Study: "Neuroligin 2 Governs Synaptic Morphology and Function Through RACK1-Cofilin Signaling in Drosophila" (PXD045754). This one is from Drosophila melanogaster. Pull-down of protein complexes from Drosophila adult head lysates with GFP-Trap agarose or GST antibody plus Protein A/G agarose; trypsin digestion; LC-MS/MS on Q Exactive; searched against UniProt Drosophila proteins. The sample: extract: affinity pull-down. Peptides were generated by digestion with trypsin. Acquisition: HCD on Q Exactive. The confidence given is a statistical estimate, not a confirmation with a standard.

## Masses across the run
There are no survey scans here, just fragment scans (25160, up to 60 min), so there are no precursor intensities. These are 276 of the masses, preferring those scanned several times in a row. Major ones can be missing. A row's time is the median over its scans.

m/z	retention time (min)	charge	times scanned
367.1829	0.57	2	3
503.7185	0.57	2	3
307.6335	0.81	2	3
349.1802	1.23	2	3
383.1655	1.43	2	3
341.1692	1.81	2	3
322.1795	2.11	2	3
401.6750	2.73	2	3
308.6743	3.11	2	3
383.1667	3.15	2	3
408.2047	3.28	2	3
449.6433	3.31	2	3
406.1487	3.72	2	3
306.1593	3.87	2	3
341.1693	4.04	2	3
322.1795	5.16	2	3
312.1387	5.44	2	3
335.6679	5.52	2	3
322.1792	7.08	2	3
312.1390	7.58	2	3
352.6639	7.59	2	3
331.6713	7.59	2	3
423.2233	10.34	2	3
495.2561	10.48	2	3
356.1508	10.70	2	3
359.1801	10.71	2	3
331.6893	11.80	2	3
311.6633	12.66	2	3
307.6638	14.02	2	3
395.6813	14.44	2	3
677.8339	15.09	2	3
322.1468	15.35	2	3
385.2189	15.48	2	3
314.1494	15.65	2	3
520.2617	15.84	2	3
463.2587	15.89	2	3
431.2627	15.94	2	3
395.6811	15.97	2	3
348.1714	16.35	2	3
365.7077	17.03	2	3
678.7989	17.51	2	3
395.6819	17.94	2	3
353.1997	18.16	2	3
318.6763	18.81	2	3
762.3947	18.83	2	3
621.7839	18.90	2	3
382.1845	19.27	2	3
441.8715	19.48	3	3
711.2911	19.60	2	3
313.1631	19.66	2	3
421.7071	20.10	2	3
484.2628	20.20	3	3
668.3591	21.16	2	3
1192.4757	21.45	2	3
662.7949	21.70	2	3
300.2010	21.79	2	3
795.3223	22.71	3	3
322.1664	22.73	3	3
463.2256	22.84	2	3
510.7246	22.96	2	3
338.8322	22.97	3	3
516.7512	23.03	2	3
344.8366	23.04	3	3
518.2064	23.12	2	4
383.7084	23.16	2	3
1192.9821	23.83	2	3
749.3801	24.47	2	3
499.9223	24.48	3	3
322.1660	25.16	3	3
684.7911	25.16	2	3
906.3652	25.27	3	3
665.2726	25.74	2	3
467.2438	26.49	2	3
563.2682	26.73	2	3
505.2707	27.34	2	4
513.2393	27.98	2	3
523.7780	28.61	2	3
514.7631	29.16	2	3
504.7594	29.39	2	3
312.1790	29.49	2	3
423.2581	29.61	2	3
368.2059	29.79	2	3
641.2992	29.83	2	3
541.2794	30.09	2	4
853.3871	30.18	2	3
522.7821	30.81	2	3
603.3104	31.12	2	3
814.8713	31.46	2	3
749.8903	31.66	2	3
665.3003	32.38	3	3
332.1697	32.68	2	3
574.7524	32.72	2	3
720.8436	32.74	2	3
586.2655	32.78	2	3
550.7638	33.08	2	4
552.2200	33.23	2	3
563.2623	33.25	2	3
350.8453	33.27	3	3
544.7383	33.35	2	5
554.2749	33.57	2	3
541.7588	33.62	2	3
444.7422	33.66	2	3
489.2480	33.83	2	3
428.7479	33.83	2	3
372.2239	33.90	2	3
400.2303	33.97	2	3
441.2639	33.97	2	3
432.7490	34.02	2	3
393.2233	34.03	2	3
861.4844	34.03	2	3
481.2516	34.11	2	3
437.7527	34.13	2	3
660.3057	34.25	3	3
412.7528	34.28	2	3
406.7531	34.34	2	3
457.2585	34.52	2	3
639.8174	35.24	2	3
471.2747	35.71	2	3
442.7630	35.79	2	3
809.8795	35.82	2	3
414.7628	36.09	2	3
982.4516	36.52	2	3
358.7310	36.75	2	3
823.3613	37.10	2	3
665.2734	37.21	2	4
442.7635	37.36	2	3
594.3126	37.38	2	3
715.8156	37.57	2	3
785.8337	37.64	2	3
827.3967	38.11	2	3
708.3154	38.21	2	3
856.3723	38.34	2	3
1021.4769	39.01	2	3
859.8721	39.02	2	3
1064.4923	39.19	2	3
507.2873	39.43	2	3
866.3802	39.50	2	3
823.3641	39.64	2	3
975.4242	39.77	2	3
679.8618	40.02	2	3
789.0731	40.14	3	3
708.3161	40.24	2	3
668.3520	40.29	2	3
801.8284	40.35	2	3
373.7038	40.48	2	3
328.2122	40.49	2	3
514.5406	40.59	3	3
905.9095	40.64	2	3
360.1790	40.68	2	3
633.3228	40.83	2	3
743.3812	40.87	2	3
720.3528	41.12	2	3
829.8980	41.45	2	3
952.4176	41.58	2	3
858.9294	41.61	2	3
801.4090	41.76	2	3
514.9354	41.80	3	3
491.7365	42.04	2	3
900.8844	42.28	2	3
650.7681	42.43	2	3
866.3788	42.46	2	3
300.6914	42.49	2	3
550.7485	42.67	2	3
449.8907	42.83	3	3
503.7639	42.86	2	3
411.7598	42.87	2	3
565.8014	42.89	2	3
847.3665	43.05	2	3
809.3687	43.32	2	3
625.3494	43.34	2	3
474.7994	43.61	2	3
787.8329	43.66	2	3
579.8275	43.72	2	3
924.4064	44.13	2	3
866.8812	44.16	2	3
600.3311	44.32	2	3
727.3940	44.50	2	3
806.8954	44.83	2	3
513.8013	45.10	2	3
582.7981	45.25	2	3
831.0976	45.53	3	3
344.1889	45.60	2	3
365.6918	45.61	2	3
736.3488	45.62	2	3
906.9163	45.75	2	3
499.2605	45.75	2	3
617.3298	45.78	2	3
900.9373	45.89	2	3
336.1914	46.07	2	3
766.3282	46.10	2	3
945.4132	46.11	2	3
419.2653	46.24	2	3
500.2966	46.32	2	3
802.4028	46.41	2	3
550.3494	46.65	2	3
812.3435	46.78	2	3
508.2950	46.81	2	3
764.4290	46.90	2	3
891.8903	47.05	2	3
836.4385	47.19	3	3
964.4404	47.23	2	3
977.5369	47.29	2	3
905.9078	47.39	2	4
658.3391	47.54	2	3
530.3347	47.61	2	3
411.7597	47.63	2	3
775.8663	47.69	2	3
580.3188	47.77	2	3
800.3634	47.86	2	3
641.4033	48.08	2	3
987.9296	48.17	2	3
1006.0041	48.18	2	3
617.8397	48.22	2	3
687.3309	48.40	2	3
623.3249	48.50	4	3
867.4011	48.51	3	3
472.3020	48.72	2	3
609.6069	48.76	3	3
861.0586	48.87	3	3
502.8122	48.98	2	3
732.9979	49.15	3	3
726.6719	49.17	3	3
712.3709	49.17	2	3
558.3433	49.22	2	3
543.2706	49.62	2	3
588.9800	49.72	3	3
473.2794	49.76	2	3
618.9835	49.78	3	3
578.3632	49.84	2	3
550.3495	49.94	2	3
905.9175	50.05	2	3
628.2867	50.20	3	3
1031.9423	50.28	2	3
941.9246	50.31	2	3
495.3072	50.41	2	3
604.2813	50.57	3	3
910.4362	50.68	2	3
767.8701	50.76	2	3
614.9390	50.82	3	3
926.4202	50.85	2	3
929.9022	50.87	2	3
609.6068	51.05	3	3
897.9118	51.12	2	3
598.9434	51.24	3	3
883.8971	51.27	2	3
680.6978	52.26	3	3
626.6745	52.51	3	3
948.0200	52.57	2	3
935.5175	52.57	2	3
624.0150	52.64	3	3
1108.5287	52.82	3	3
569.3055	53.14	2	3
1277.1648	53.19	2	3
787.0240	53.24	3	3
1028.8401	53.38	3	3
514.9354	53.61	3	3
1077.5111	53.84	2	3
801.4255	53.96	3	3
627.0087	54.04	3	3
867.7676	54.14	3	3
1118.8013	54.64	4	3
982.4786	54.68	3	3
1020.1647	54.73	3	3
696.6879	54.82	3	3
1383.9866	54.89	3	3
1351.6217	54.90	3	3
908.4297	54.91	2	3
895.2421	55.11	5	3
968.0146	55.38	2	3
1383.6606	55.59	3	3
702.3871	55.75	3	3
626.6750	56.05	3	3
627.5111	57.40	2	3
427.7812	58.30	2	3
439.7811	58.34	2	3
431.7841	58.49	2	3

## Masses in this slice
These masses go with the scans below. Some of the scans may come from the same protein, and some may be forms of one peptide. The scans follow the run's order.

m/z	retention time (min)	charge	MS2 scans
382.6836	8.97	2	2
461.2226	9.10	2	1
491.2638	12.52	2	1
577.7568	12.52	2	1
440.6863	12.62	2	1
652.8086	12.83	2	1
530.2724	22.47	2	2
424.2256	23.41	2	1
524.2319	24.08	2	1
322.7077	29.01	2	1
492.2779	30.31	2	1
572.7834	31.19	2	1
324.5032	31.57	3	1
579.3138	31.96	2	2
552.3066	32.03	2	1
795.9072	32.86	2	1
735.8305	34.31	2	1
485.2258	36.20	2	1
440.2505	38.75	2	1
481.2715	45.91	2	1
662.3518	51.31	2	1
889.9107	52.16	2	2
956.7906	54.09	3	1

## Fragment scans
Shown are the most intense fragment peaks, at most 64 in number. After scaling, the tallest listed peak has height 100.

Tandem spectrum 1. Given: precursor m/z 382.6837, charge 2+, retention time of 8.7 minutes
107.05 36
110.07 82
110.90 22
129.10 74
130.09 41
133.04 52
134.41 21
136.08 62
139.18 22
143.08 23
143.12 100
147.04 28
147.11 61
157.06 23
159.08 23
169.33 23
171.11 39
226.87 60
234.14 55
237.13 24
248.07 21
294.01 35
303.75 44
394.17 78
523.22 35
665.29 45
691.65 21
Peptide call: VAAEC(+57.02)SK
Confidence: high
Ions assigned: {"y1": 147.11, "y2": 234.14, "y3": 394.17, "y4": 523.22, "y6": 665.29, "b2": 171.11, "y1-H2O": 129.10, "y1-NH3": 130.09, "a2": 143.12, "Imm-C(cam)": 133.04}

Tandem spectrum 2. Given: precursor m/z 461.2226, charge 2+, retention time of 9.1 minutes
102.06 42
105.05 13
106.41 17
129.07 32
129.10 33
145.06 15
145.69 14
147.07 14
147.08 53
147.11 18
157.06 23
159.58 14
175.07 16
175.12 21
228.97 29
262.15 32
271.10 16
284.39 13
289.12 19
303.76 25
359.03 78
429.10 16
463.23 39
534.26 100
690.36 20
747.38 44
Peptide call: SSGGVASNSR
Confidence: high
Ions assigned: {"y1": 175.12, "y2": 262.15, "y4": 463.23, "y5": 534.26, "y7": 690.36, "y8": 747.38, "b2": 175.07, "b4": 289.12, "b2-H2O": 157.06, "b4-H2O": 271.10, "a2": 147.08, "internal SG": 145.06}

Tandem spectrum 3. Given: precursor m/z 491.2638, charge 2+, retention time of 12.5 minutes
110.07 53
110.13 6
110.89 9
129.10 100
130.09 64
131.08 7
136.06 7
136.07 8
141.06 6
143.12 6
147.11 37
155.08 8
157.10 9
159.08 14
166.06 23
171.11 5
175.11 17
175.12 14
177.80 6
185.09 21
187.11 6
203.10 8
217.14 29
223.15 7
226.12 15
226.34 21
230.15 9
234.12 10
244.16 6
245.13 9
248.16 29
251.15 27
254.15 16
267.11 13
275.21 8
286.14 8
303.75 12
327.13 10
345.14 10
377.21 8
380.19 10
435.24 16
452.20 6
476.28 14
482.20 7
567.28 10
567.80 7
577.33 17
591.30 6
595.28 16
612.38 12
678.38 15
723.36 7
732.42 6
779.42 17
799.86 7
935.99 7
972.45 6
Peptide call: TTTTTVTTR
Confidence: high
Ions assigned: {"y1": 175.12, "y3": 377.21, "y4": 476.28, "y5": 577.33, "y6": 678.38, "y7": 779.42, "b2": 203.10, "b2-H2O": 185.09, "b3-H2O": 286.14, "a2": 175.11}

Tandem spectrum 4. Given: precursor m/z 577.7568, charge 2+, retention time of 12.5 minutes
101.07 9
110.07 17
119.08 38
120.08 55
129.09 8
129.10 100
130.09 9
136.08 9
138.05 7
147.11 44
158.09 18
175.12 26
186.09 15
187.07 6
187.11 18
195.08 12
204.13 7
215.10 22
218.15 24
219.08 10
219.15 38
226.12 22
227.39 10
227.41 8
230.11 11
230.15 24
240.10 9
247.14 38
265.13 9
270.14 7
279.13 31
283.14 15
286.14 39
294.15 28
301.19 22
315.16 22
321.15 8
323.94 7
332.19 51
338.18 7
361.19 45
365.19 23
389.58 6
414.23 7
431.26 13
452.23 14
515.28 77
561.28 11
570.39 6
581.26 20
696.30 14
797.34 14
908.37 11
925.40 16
Peptide call: TQQTDENYR
Confidence: fairly high
Ions assigned: {"y1": 175.12, "y2": 338.18, "y3": 452.23, "y4": 581.26, "y5": 696.30, "y6": 797.34, "y7": 925.40, "b2": 230.11, "y1-NH3": 158.09, "y2-NH3": 321.15, "y7-NH3": 908.37, "Imm-Q": 101.07, "Imm-Y": 136.08}

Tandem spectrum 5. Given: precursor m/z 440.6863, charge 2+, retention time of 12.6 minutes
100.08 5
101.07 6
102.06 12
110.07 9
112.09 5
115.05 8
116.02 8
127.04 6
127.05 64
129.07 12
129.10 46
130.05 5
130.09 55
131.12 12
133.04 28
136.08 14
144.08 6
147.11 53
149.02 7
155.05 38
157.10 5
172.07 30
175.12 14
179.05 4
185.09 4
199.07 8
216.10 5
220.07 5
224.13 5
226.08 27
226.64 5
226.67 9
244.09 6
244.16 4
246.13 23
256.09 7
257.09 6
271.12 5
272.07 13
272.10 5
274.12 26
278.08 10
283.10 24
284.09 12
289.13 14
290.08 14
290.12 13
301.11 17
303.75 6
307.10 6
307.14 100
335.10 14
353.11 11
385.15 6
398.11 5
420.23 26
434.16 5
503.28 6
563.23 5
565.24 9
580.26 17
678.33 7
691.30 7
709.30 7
Peptide call: GNEC(+57.02)LC(+57.02)K
Confidence: high
Ions assigned: {"y1": 147.11, "y2": 307.14, "y3": 420.23, "y4": 580.26, "y5": 709.30, "b2": 172.07, "b3": 301.11, "y1-H2O": 129.10, "y1-NH3": 130.09, "y2-H2O": 289.13, "y2-NH3": 290.12, "y4-NH3": 563.23, "y5-H2O": 691.30, "b2-NH3": 155.05, "b3-H2O": 283.10, "b3-NH3": 284.09, "a2": 144.08, "internal NE-CO": 216.10, "internal NE-H2O": 226.08, "internal NE": 244.09, "internal C(+57.02)L-CO": 246.13, "internal EC(+57.02)-H2O": 272.07, "internal C(+57.02)L": 274.12, "internal EC(+57.02)": 290.08, "internal C(+57.02)LC(+57.02)": 434.16, "Imm-E": 102.06, "Imm-C(cam)": 133.04}

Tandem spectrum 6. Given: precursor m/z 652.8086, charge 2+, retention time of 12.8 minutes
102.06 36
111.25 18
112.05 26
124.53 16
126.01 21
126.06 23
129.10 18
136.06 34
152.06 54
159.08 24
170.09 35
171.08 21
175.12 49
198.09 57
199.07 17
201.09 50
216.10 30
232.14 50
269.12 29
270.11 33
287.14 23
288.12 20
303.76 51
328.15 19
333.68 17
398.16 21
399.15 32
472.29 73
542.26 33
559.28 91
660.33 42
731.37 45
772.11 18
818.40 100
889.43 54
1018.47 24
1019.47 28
Peptide call: QSAEASATPTEGR
Confidence: high
Ions assigned: {"y1": 175.12, "y2": 232.14, "y5": 559.28, "y6": 660.33, "y7": 731.37, "y8": 818.40, "y9": 889.43, "y10": 1018.47, "b2": 216.10, "b3": 287.14, "y5-NH3": 542.26, "b2-H2O": 198.09, "b2-NH3": 199.07, "b3-H2O": 269.12, "b3-NH3": 270.11, "b4-H2O": 398.16, "b4-NH3": 399.15, "internal SA": 159.08, "internal AE": 201.09, "internal SAE": 288.12, "Imm-E": 102.06, "y10 13C": 1019.47}

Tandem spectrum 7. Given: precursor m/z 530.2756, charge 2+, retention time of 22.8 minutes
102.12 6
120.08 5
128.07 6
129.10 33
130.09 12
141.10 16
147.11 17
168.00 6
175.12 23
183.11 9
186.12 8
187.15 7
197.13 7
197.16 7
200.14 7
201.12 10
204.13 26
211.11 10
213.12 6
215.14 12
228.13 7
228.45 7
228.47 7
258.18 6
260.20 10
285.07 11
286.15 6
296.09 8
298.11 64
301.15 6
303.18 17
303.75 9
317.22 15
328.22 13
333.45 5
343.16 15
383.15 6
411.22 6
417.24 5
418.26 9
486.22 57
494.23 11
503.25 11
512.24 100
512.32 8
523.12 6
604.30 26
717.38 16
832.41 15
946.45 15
Peptide call: INDLTAEQR
Confidence: high
Ions assigned: {"y1": 175.12, "y2": 303.18, "y4": 503.25, "y5": 604.30, "y6": 717.38, "y7": 832.41, "y8": 946.45, "b2": 228.13, "b3": 343.16, "y2-NH3": 286.15, "y4-NH3": 486.22, "b2-NH3": 211.11, "a2": 200.14}

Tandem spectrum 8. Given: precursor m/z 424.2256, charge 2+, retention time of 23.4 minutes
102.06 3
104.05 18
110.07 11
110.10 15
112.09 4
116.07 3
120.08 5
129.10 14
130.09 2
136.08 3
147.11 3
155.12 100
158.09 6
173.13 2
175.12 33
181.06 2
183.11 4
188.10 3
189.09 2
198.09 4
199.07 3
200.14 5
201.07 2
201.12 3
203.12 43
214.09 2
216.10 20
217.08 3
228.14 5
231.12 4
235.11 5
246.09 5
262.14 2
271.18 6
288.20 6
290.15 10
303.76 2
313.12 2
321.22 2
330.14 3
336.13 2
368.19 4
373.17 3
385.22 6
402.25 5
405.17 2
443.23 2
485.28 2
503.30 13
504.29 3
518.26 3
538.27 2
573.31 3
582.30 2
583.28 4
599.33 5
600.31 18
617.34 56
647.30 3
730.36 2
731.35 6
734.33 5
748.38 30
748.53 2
Peptide call: VMNTNLR
Confidence: high
Ions assigned: {"y1": 175.12, "y2": 288.20, "y3": 402.25, "y4": 503.30, "y5": 617.34, "y6": 748.38, "b2": 231.12, "y1-NH3": 158.09, "y2-NH3": 271.18, "y3-NH3": 385.22, "y4-H2O": 485.28, "y5-H2O": 599.33, "y5-NH3": 600.31, "y6-H2O": 730.36, "y6-NH3": 731.35, "a2": 203.12, "internal NT-CO": 188.10, "internal NT-H2O": 198.09, "internal NL-CO": 200.14, "internal NT": 216.10, "internal NL": 228.14, "internal MN": 246.09, "internal NTN": 330.14, "internal NTNL": 443.23, "Imm-M": 104.05, "Imm-R-NH3": 112.09}

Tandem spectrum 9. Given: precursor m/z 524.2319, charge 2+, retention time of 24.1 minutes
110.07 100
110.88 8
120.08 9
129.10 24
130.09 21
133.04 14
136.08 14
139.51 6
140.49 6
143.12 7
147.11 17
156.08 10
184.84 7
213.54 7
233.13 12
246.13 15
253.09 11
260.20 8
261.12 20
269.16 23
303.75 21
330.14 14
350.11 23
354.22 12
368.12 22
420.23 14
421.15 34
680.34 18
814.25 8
Peptide call: DDHPYC(+57.02)IK
Confidence: high
Ions assigned: {"y1": 147.11, "y2": 260.20, "y3": 420.23, "y5": 680.34, "b3": 368.12, "y1-H2O": 129.10, "y1-NH3": 130.09, "b3-H2O": 350.11, "internal PY-CO": 233.13, "internal DH": 253.09, "internal PY": 261.12, "internal PYC(+57.02)": 421.15, "Imm-H": 110.07, "Imm-C(cam)": 133.04, "Imm-Y": 136.08}

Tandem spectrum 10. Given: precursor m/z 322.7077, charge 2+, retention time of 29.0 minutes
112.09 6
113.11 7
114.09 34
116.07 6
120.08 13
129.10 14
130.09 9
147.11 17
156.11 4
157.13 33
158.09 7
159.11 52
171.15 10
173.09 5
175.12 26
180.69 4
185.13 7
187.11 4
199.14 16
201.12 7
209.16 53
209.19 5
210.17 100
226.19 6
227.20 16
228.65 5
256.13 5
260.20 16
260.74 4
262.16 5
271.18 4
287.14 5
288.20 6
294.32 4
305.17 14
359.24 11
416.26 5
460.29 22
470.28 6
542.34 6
Peptide call: no peptide assigned

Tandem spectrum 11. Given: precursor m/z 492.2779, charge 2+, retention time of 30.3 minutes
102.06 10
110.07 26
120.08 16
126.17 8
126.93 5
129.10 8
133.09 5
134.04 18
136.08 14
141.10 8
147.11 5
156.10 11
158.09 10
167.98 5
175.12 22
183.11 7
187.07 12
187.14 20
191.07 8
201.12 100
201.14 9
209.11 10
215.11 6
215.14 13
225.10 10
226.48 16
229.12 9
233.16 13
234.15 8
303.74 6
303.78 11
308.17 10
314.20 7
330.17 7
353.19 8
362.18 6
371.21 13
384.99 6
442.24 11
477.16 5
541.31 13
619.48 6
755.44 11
Peptide call: DITLVAHSK
Confidence: high
Ions assigned: {"y1": 147.11, "y2": 234.15, "y3": 371.21, "y4": 442.24, "y5": 541.31, "y7": 755.44, "b2": 229.12, "b3": 330.17, "y1-H2O": 129.10, "y3-H2O": 353.19, "a2": 201.12, "internal VAH": 308.17, "Imm-H": 110.07}

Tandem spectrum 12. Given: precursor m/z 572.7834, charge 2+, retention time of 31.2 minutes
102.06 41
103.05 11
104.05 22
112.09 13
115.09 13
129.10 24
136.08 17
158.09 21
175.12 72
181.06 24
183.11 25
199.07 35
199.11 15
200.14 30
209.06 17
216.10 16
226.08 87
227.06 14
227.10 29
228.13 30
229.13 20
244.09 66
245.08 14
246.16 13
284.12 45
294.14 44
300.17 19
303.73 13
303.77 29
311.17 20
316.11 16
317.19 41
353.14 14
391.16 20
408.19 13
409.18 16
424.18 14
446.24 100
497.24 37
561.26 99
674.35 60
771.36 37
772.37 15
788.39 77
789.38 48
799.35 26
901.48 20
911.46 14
Peptide call: ENINIDEAAR
Confidence: high
Ions assigned: {"y1": 175.12, "y2": 246.16, "y3": 317.19, "y4": 446.24, "y5": 561.26, "y6": 674.35, "y7": 788.39, "y8": 901.48, "b2": 244.09, "y1-NH3": 158.09, "y2-NH3": 229.13, "y3-NH3": 300.17, "y7-NH3": 771.36, "b2-H2O": 226.08, "b2-NH3": 227.06, "a1": 102.06, "a2": 216.10, "internal NI-CO": 200.14, "internal NI": 228.13, "internal DE": 245.08, "internal DEA": 316.11, "Imm-R-NH3": 112.09}

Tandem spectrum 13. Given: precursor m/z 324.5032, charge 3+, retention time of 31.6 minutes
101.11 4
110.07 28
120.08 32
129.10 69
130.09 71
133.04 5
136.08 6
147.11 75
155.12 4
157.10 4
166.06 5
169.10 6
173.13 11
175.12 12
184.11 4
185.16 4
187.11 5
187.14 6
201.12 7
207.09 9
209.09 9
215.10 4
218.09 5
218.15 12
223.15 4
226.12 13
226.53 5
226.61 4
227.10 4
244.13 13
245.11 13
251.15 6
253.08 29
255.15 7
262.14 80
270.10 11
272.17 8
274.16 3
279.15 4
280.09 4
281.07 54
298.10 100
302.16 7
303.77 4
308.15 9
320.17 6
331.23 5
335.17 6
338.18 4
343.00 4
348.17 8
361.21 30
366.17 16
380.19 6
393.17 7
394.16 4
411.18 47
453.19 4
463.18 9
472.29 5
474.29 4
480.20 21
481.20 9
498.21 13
Peptide call: C(+57.02)HLSLVDK
Confidence: high
Ions assigned: {"y1": 147.11, "y2": 262.14, "y3": 361.21, "y4": 474.29, "b2": 298.10, "b3": 411.18, "b4": 498.21, "y1-H2O": 129.10, "y1-NH3": 130.09, "y2-H2O": 244.13, "y2-NH3": 245.11, "b2-H2O": 280.09, "b3-H2O": 393.17, "b4-H2O": 480.20, "a1": 133.04, "a2": 270.10, "internal LS-CO": 173.13, "internal VD-CO": 187.11, "internal LS": 201.12, "internal VD": 215.10, "internal HL-CO": 223.15, "internal HL": 251.15, "internal HLS-H2O": 320.17, "internal HLS": 338.18, "Imm-K": 101.11, "Imm-H": 110.07}

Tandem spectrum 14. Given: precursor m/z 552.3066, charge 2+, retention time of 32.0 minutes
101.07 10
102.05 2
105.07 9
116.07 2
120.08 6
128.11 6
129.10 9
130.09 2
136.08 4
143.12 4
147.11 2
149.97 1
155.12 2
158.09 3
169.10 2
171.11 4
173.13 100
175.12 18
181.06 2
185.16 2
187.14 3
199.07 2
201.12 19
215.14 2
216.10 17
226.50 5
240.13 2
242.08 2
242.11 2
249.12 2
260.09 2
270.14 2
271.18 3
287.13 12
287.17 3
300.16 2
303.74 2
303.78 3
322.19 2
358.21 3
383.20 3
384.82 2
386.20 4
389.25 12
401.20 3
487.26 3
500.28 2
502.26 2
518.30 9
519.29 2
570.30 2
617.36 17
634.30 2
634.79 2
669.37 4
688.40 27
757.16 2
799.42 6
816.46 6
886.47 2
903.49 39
Peptide call: TVSQAVETIR
Confidence: high
Ions assigned: {"y1": 175.12, "y3": 389.25, "y4": 518.30, "y5": 617.36, "y6": 688.40, "y7": 816.46, "y8": 903.49, "b2": 201.12, "y1-NH3": 158.09, "y2-NH3": 271.18, "y4-H2O": 500.28, "y7-NH3": 799.42, "b3-H2O": 270.14, "a2": 173.13, "internal AV-CO": 143.12, "internal AV": 171.11, "internal TI-CO": 187.14, "internal TI": 215.14, "internal SQ": 216.10, "internal SQA": 287.13, "internal AVE": 300.16, "internal VSQA": 386.20, "internal AVET": 401.20, "Imm-Q": 101.07, "Imm-E": 102.05}

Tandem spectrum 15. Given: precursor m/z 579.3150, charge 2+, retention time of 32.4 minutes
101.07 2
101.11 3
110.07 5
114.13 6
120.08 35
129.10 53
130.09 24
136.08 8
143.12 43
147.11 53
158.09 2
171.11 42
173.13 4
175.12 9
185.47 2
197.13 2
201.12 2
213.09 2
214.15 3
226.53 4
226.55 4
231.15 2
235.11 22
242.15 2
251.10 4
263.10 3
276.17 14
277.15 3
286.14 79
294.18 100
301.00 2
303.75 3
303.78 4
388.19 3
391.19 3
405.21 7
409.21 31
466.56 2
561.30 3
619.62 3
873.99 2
Peptide call: unassigned

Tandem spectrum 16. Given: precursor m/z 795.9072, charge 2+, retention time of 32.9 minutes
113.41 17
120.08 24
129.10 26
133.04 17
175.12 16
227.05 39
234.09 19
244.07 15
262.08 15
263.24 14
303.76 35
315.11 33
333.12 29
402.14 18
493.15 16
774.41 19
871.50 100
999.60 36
Peptide call: C(+57.02)TAC(+57.02)VKPITGIGGTR
Confidence: fairly high
Ions assigned: {"y1": 175.12, "y9": 871.50, "y10": 999.60, "b2": 262.08, "b3": 333.12, "b4": 493.15, "b2-H2O": 244.07, "b3-H2O": 315.11, "a1": 133.04, "a2": 234.09}

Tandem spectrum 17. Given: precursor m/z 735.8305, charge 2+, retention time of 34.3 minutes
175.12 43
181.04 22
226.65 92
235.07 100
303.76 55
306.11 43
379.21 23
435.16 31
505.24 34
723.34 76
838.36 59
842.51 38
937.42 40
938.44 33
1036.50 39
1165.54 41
Peptide call: M(+15.99)SAEVVDSNPYSR
Confidence: high
Ions assigned: {"y1": 175.12, "y6": 723.34, "y7": 838.36, "y8": 937.42, "y9": 1036.50, "y10": 1165.54, "b2": 235.07, "b3": 306.11, "b4": 435.16, "y4-NH3": 505.24}

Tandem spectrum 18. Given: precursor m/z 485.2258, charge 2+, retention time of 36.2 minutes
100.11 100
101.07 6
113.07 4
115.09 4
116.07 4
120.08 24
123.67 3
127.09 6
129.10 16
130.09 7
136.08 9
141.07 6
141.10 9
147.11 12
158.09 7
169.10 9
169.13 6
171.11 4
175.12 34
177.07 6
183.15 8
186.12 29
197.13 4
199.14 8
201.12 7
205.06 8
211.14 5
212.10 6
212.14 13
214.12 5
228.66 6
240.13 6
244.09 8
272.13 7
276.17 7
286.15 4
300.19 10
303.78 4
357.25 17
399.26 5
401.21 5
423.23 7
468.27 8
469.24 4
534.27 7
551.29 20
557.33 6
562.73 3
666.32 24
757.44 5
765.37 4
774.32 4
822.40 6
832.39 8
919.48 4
Peptide call: M(+15.99)GVDQFTR
Confidence: high
Ions assigned: {"y1": 175.12, "y2": 276.17, "y3": 423.23, "y4": 551.29, "y5": 666.32, "y7": 822.40, "b2": 205.06, "y1-NH3": 158.09, "y4-NH3": 534.27, "b2-CH4SO": 141.07, "b3-CH4SO": 240.13, "a2": 177.07, "Imm-Q": 101.07, "Imm-F": 120.08}

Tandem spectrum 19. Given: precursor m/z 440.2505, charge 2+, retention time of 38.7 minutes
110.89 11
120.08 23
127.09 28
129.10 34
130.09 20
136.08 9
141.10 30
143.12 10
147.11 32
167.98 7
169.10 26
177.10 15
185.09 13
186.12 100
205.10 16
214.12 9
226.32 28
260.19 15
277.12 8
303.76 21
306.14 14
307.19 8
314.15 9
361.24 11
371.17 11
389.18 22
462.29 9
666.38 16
Peptide call: NVGFTTLK
Confidence: high
Ions assigned: {"y1": 147.11, "y2": 260.19, "y3": 361.24, "y4": 462.29, "y6": 666.38, "b2": 214.12, "y1-H2O": 129.10, "y1-NH3": 130.09, "a2": 186.12, "internal GF-CO": 177.10, "internal GF": 205.10, "internal GFT": 306.14, "Imm-F": 120.08}

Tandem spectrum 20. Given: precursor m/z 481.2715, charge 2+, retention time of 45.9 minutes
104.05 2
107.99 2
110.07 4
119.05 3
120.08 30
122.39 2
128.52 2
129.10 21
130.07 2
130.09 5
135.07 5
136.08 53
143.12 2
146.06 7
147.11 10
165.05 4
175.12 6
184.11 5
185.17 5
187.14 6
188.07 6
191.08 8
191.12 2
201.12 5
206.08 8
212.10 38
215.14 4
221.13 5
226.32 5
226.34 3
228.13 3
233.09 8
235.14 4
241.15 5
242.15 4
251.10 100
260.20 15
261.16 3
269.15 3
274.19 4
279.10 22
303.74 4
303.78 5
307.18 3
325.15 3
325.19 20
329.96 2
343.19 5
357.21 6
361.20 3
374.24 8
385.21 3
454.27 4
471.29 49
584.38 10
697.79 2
Peptide call: DYVIPNLK
Confidence: high
Ions assigned: {"y1": 147.11, "y2": 260.20, "y3": 374.24, "y4": 471.29, "y5": 584.38, "b2": 279.10, "y1-H2O": 129.10, "y1-NH3": 130.09, "y3-NH3": 357.21, "y4-NH3": 454.27, "a2": 251.10, "internal PN-CO": 184.11, "internal PN": 212.10, "internal NL": 228.13, "internal IPN": 325.19, "Imm-Y": 136.08}

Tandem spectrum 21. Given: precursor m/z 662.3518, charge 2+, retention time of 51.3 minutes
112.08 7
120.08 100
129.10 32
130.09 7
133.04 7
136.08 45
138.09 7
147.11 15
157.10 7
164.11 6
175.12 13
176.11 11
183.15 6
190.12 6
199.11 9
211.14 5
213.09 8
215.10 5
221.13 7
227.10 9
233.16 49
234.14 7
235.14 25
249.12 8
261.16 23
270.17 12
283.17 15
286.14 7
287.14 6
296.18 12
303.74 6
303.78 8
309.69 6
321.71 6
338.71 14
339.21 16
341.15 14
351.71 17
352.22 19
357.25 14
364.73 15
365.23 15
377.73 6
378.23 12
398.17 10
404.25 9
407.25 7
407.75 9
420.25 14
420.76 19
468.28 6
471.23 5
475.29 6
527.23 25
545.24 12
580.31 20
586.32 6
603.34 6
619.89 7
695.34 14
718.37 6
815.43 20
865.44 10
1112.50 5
Peptide call: LFFTPDQAGLSK
Confidence: high
Ions assigned: {"y1": 147.11, "y2": 234.14, "y4": 404.25, "y5": 475.29, "y6": 603.34, "y7": 718.37, "y8": 815.43, "b2": 261.16, "y1-H2O": 129.10, "y1-NH3": 130.09, "y6-NH3": 586.32, "a2": 233.16, "internal PDQ": 341.15, "Imm-F": 120.08}

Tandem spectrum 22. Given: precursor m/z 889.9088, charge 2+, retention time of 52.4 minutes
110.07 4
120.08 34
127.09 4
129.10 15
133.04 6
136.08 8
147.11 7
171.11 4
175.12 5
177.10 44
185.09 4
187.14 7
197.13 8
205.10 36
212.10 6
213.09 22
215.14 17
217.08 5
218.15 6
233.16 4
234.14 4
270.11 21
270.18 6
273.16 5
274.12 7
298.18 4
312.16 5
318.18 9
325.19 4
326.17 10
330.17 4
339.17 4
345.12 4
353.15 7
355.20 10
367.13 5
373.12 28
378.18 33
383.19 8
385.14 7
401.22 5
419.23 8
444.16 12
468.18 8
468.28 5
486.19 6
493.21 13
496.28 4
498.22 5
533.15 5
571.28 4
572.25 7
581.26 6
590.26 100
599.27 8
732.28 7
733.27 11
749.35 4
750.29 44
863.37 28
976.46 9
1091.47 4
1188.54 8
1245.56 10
Peptide call: GFITDGPDILC(+57.02)PDC(+57.02)AK
Confidence: high
Ions assigned: {"y1": 147.11, "y2": 218.15, "y3": 378.18, "y4": 493.21, "y5": 590.26, "y6": 750.29, "y7": 863.37, "y8": 976.46, "y9": 1091.47, "y10": 1188.54, "y11": 1245.56, "b2": 205.10, "b3": 318.18, "b4": 419.23, "y1-H2O": 129.10, "y5-H2O": 572.25, "y6-H2O": 732.28, "y6-NH3": 733.27, "b4-H2O": 401.22, "a2": 177.10, "internal PD-CO": 185.09, "internal IT-CO": 187.14, "internal IT-H2O": 197.13, "internal PD": 213.09, "internal IT": 215.14, "internal TD": 217.08, "internal DGP": 270.11, "internal LC(+57.02)": 274.12, "internal ITD-H2O": 312.16, "internal PDI": 326.17, "internal ITD": 330.17, "internal C(+57.02)PD": 373.12, "internal GPDI": 383.19, "internal DGPD": 385.14, "internal PDC(+57.02)A": 444.16, "internal C(+57.02)PDC(+57.02)": 533.15, "Imm-F": 120.08, "Imm-C(cam)": 133.04}

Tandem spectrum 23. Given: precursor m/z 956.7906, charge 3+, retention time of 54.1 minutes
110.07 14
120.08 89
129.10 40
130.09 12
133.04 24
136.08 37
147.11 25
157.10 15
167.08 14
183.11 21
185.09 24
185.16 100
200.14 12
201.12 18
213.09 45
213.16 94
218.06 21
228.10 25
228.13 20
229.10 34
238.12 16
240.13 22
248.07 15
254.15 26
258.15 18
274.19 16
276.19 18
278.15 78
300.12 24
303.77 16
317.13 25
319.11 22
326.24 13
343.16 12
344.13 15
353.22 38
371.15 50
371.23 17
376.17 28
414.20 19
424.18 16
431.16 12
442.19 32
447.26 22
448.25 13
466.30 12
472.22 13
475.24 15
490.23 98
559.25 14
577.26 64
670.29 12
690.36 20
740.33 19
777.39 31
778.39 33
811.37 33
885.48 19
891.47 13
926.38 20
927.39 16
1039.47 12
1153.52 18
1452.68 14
Peptide call: VIISAPSADAPMFVC(+57.02)GVNLDAYSPDMK
Confidence: fairly high
Ions assigned: {"y1": 147.11, "y2": 278.15, "y4": 490.23, "y5": 577.26, "y6": 740.33, "y7": 811.37, "y8": 926.38, "y9": 1039.47, "y10": 1153.52, "b2": 213.16, "b3": 326.24, "y1-H2O": 129.10, "y1-NH3": 130.09, "y4-H2O": 472.22, "y5-H2O": 559.25, "b5-H2O": 466.30, "a2": 185.16, "internal GV": 157.10, "internal PS-H2O": 167.08, "internal IS-H2O": 183.11, "internal PS": 185.09, "internal NL-CO": 200.14, "internal IS": 201.12, "internal PD": 213.09, "internal C(+57.02)G": 218.06, "internal NL": 228.13, "internal PM": 229.10, "internal SPD": 300.12, "internal VC(+57.02)G": 317.13, "internal NLD": 343.16, "internal PDM": 344.13, "internal PSAD": 371.15, "internal PMF": 376.17, "internal NLDA": 414.20, "internal PSADA": 442.19, "internal PMFV": 475.24, "Imm-F": 120.08, "Imm-C(cam)": 133.04, "Imm-Y": 136.08}

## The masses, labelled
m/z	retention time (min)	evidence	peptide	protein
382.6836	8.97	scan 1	VAAEC(+57.02)SK	RH24570p (Q8IGG7)
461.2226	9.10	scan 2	SSGGVASNSR	Uba5
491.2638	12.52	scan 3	TTTTTVTTR	Rab32
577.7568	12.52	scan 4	TQQTDENYR	LeuRS
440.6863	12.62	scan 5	GNEC(+57.02)LC(+57.02)K	trol
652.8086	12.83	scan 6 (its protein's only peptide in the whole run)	QSAEASATPTEGR	Dbct (rests on one peptide)
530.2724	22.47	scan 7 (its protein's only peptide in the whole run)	INDLTAEQR	Galt (rests on one peptide)
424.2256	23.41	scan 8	VMNTNLR	RH24570p (Q8IGG7)
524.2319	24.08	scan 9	DDHPYC(+57.02)IK	Lmpt
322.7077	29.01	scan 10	unassigned	-
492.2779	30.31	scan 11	DITLVAHSK	Pdhb
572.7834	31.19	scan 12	ENINIDEAAR	Rab32
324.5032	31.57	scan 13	C(+57.02)HLSLVDK	Lmpt
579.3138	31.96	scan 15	unassigned	-
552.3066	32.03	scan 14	TVSQAVETIR	Psa-RC
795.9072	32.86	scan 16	C(+57.02)TAC(+57.02)VKPITGIGGTR	Lmpt
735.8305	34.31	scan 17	M(+15.99)SAEVVDSNPYSR	Uba5
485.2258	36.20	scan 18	M(+15.99)GVDQFTR	RH24570p (Q8IGG7)
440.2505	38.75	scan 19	NVGFTTLK	TepII
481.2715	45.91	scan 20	DYVIPNLK	bsf
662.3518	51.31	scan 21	LFFTPDQAGLSK	Uba5
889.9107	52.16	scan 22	GFITDGPDILC(+57.02)PDC(+57.02)AK	Lmpt
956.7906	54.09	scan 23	VIISAPSADAPMFVC(+57.02)GVNLDAYSPDMK	Gapdh1

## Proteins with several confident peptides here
- Scans 1, 8 and 18: 3 peptides of RH24570p (CG2907, Q8IGG7). These scans cover residues 58-64, 123-129 and 172-179 of its 269 residues.
- Scans 2, 17 and 21: 3 peptides of Ubiquitin-like modifier-activating enzyme 5 (Uba5, Q9VYY3). These scans cover residues 25-34, 43-55 and 116-127 of its 404 residues.
- Scans 3 and 12: 2 peptides of Rab32, isoform B (Rab32, A1Z7S3). These scans cover residues 209-217 and 636-645 of its 686 residues.
- Scans 9, 13, 16 and 22: 4 peptides of Limpet, isoform J (Lmpt, M9MRX0). These scans cover residues 731-738, 779-786, 929-943 and 970-985 of its 989 residues.